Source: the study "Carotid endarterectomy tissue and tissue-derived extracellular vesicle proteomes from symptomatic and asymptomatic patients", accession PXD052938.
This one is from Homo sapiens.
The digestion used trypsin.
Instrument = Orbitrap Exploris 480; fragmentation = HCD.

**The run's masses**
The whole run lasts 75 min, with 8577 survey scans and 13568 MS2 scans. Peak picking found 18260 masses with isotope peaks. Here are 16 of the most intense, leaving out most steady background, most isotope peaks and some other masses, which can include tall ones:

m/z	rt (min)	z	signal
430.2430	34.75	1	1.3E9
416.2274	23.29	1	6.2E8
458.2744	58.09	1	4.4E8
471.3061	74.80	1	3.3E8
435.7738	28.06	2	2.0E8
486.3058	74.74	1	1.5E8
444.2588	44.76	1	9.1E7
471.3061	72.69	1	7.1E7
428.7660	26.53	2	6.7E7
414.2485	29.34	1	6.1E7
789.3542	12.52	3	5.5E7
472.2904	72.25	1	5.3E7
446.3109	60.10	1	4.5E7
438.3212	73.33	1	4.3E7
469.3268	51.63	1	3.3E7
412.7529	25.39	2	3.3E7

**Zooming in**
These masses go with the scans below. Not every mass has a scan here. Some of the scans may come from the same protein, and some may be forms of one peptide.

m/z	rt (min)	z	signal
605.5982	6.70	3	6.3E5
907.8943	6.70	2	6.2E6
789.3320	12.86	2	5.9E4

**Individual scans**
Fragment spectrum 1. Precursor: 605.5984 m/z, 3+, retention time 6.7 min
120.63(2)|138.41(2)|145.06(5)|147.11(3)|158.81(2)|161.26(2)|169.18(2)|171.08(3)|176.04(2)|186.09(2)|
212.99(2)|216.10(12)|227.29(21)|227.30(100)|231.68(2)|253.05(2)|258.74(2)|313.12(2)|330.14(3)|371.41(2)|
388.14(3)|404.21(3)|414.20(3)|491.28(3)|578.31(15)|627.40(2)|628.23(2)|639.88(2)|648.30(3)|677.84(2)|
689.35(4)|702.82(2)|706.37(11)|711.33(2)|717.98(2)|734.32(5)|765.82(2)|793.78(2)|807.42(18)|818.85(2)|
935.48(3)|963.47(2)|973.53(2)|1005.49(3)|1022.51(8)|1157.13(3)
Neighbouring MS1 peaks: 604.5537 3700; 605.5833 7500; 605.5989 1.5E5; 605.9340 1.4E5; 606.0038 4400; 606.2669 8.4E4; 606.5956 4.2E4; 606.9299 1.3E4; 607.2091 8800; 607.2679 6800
Peak identities: 145.06: b2; 147.11: y1; 216.10: b3; 313.12: b4-NH3; 330.14: b4; 404.21: y8²⁺; 491.28: y5; 578.31: y6; 628.23: b8-H2O; 648.30: y13-H2O²⁺; 689.35: y7-NH3; 706.37: y7; 734.32: y15-H2O²⁺; 807.42: y8; 935.48: y9; 1005.49: y10-NH3; 1022.51: y10
Match: SGANGDGSM[Oxidation]SQTQSGSTVK
Confidence: 99%
Source protein: Protease 1 (P15636, Achromobacter lyticus), a common contaminant

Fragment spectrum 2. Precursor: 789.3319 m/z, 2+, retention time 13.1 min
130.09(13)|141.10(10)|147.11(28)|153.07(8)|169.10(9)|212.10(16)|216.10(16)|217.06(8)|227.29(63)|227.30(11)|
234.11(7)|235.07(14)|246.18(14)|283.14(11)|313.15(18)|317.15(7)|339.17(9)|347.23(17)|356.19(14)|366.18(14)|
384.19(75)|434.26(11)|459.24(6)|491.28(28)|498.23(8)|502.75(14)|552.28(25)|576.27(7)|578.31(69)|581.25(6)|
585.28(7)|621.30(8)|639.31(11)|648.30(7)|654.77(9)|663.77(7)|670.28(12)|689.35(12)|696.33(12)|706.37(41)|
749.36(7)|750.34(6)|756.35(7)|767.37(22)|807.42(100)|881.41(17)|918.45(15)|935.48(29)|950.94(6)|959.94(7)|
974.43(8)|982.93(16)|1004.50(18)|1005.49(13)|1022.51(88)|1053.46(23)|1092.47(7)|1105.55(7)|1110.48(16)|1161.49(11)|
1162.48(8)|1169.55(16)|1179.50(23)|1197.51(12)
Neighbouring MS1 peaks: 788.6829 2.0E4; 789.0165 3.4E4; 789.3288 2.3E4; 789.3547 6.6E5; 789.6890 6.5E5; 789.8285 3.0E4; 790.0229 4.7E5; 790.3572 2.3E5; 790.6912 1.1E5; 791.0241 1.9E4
Peak identities: 141.10: a2; 169.10: b2; 216.10: y2-H2O; 234.11: y2; 283.14: b3; 313.15: internal PNT; 317.15: y3-CH4SO; 356.19: a4; 366.18: b4-H2O; 384.19: b4; 498.23: internal PASGAN; 552.28: b6; 621.30: b7-H2O; 639.31: b7; 696.33: b8; 749.36: b9-H2O; 750.34: b9-NH3; 767.37: b9; 881.41: b10; 1053.46: b12; 1092.47: b13-H2O; 1110.48: b13; 1179.50: b14-H2O; 1197.51: b14
Match: APNTPASGANGDGSM[Oxidation]SQ
Confidence: 99%
Source protein: Protease 1 (P15636, Achromobacter lyticus), a common contaminant

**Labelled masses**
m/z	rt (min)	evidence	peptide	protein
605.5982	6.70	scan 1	SGANGDGSM[Oxidation]SQTQSGSTVK	Protease 1 (P15636) of Achromobacter lyticus, a contaminant
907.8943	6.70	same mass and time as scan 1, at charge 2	SGANGDGSM[Oxidation]SQTQSGSTVK	Protease 1 (P15636) of Achromobacter lyticus, a contaminant
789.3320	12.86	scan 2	APNTPASGANGDGSM[Oxidation]SQ	Protease 1 (P15636) of Achromobacter lyticus, a contaminant

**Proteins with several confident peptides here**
- Scans 1 and 2: 2 peptides of Protease 1 (P15636, Achromobacter lyticus), a common contaminant. These scans cover residues 287-311 of its 653 residues.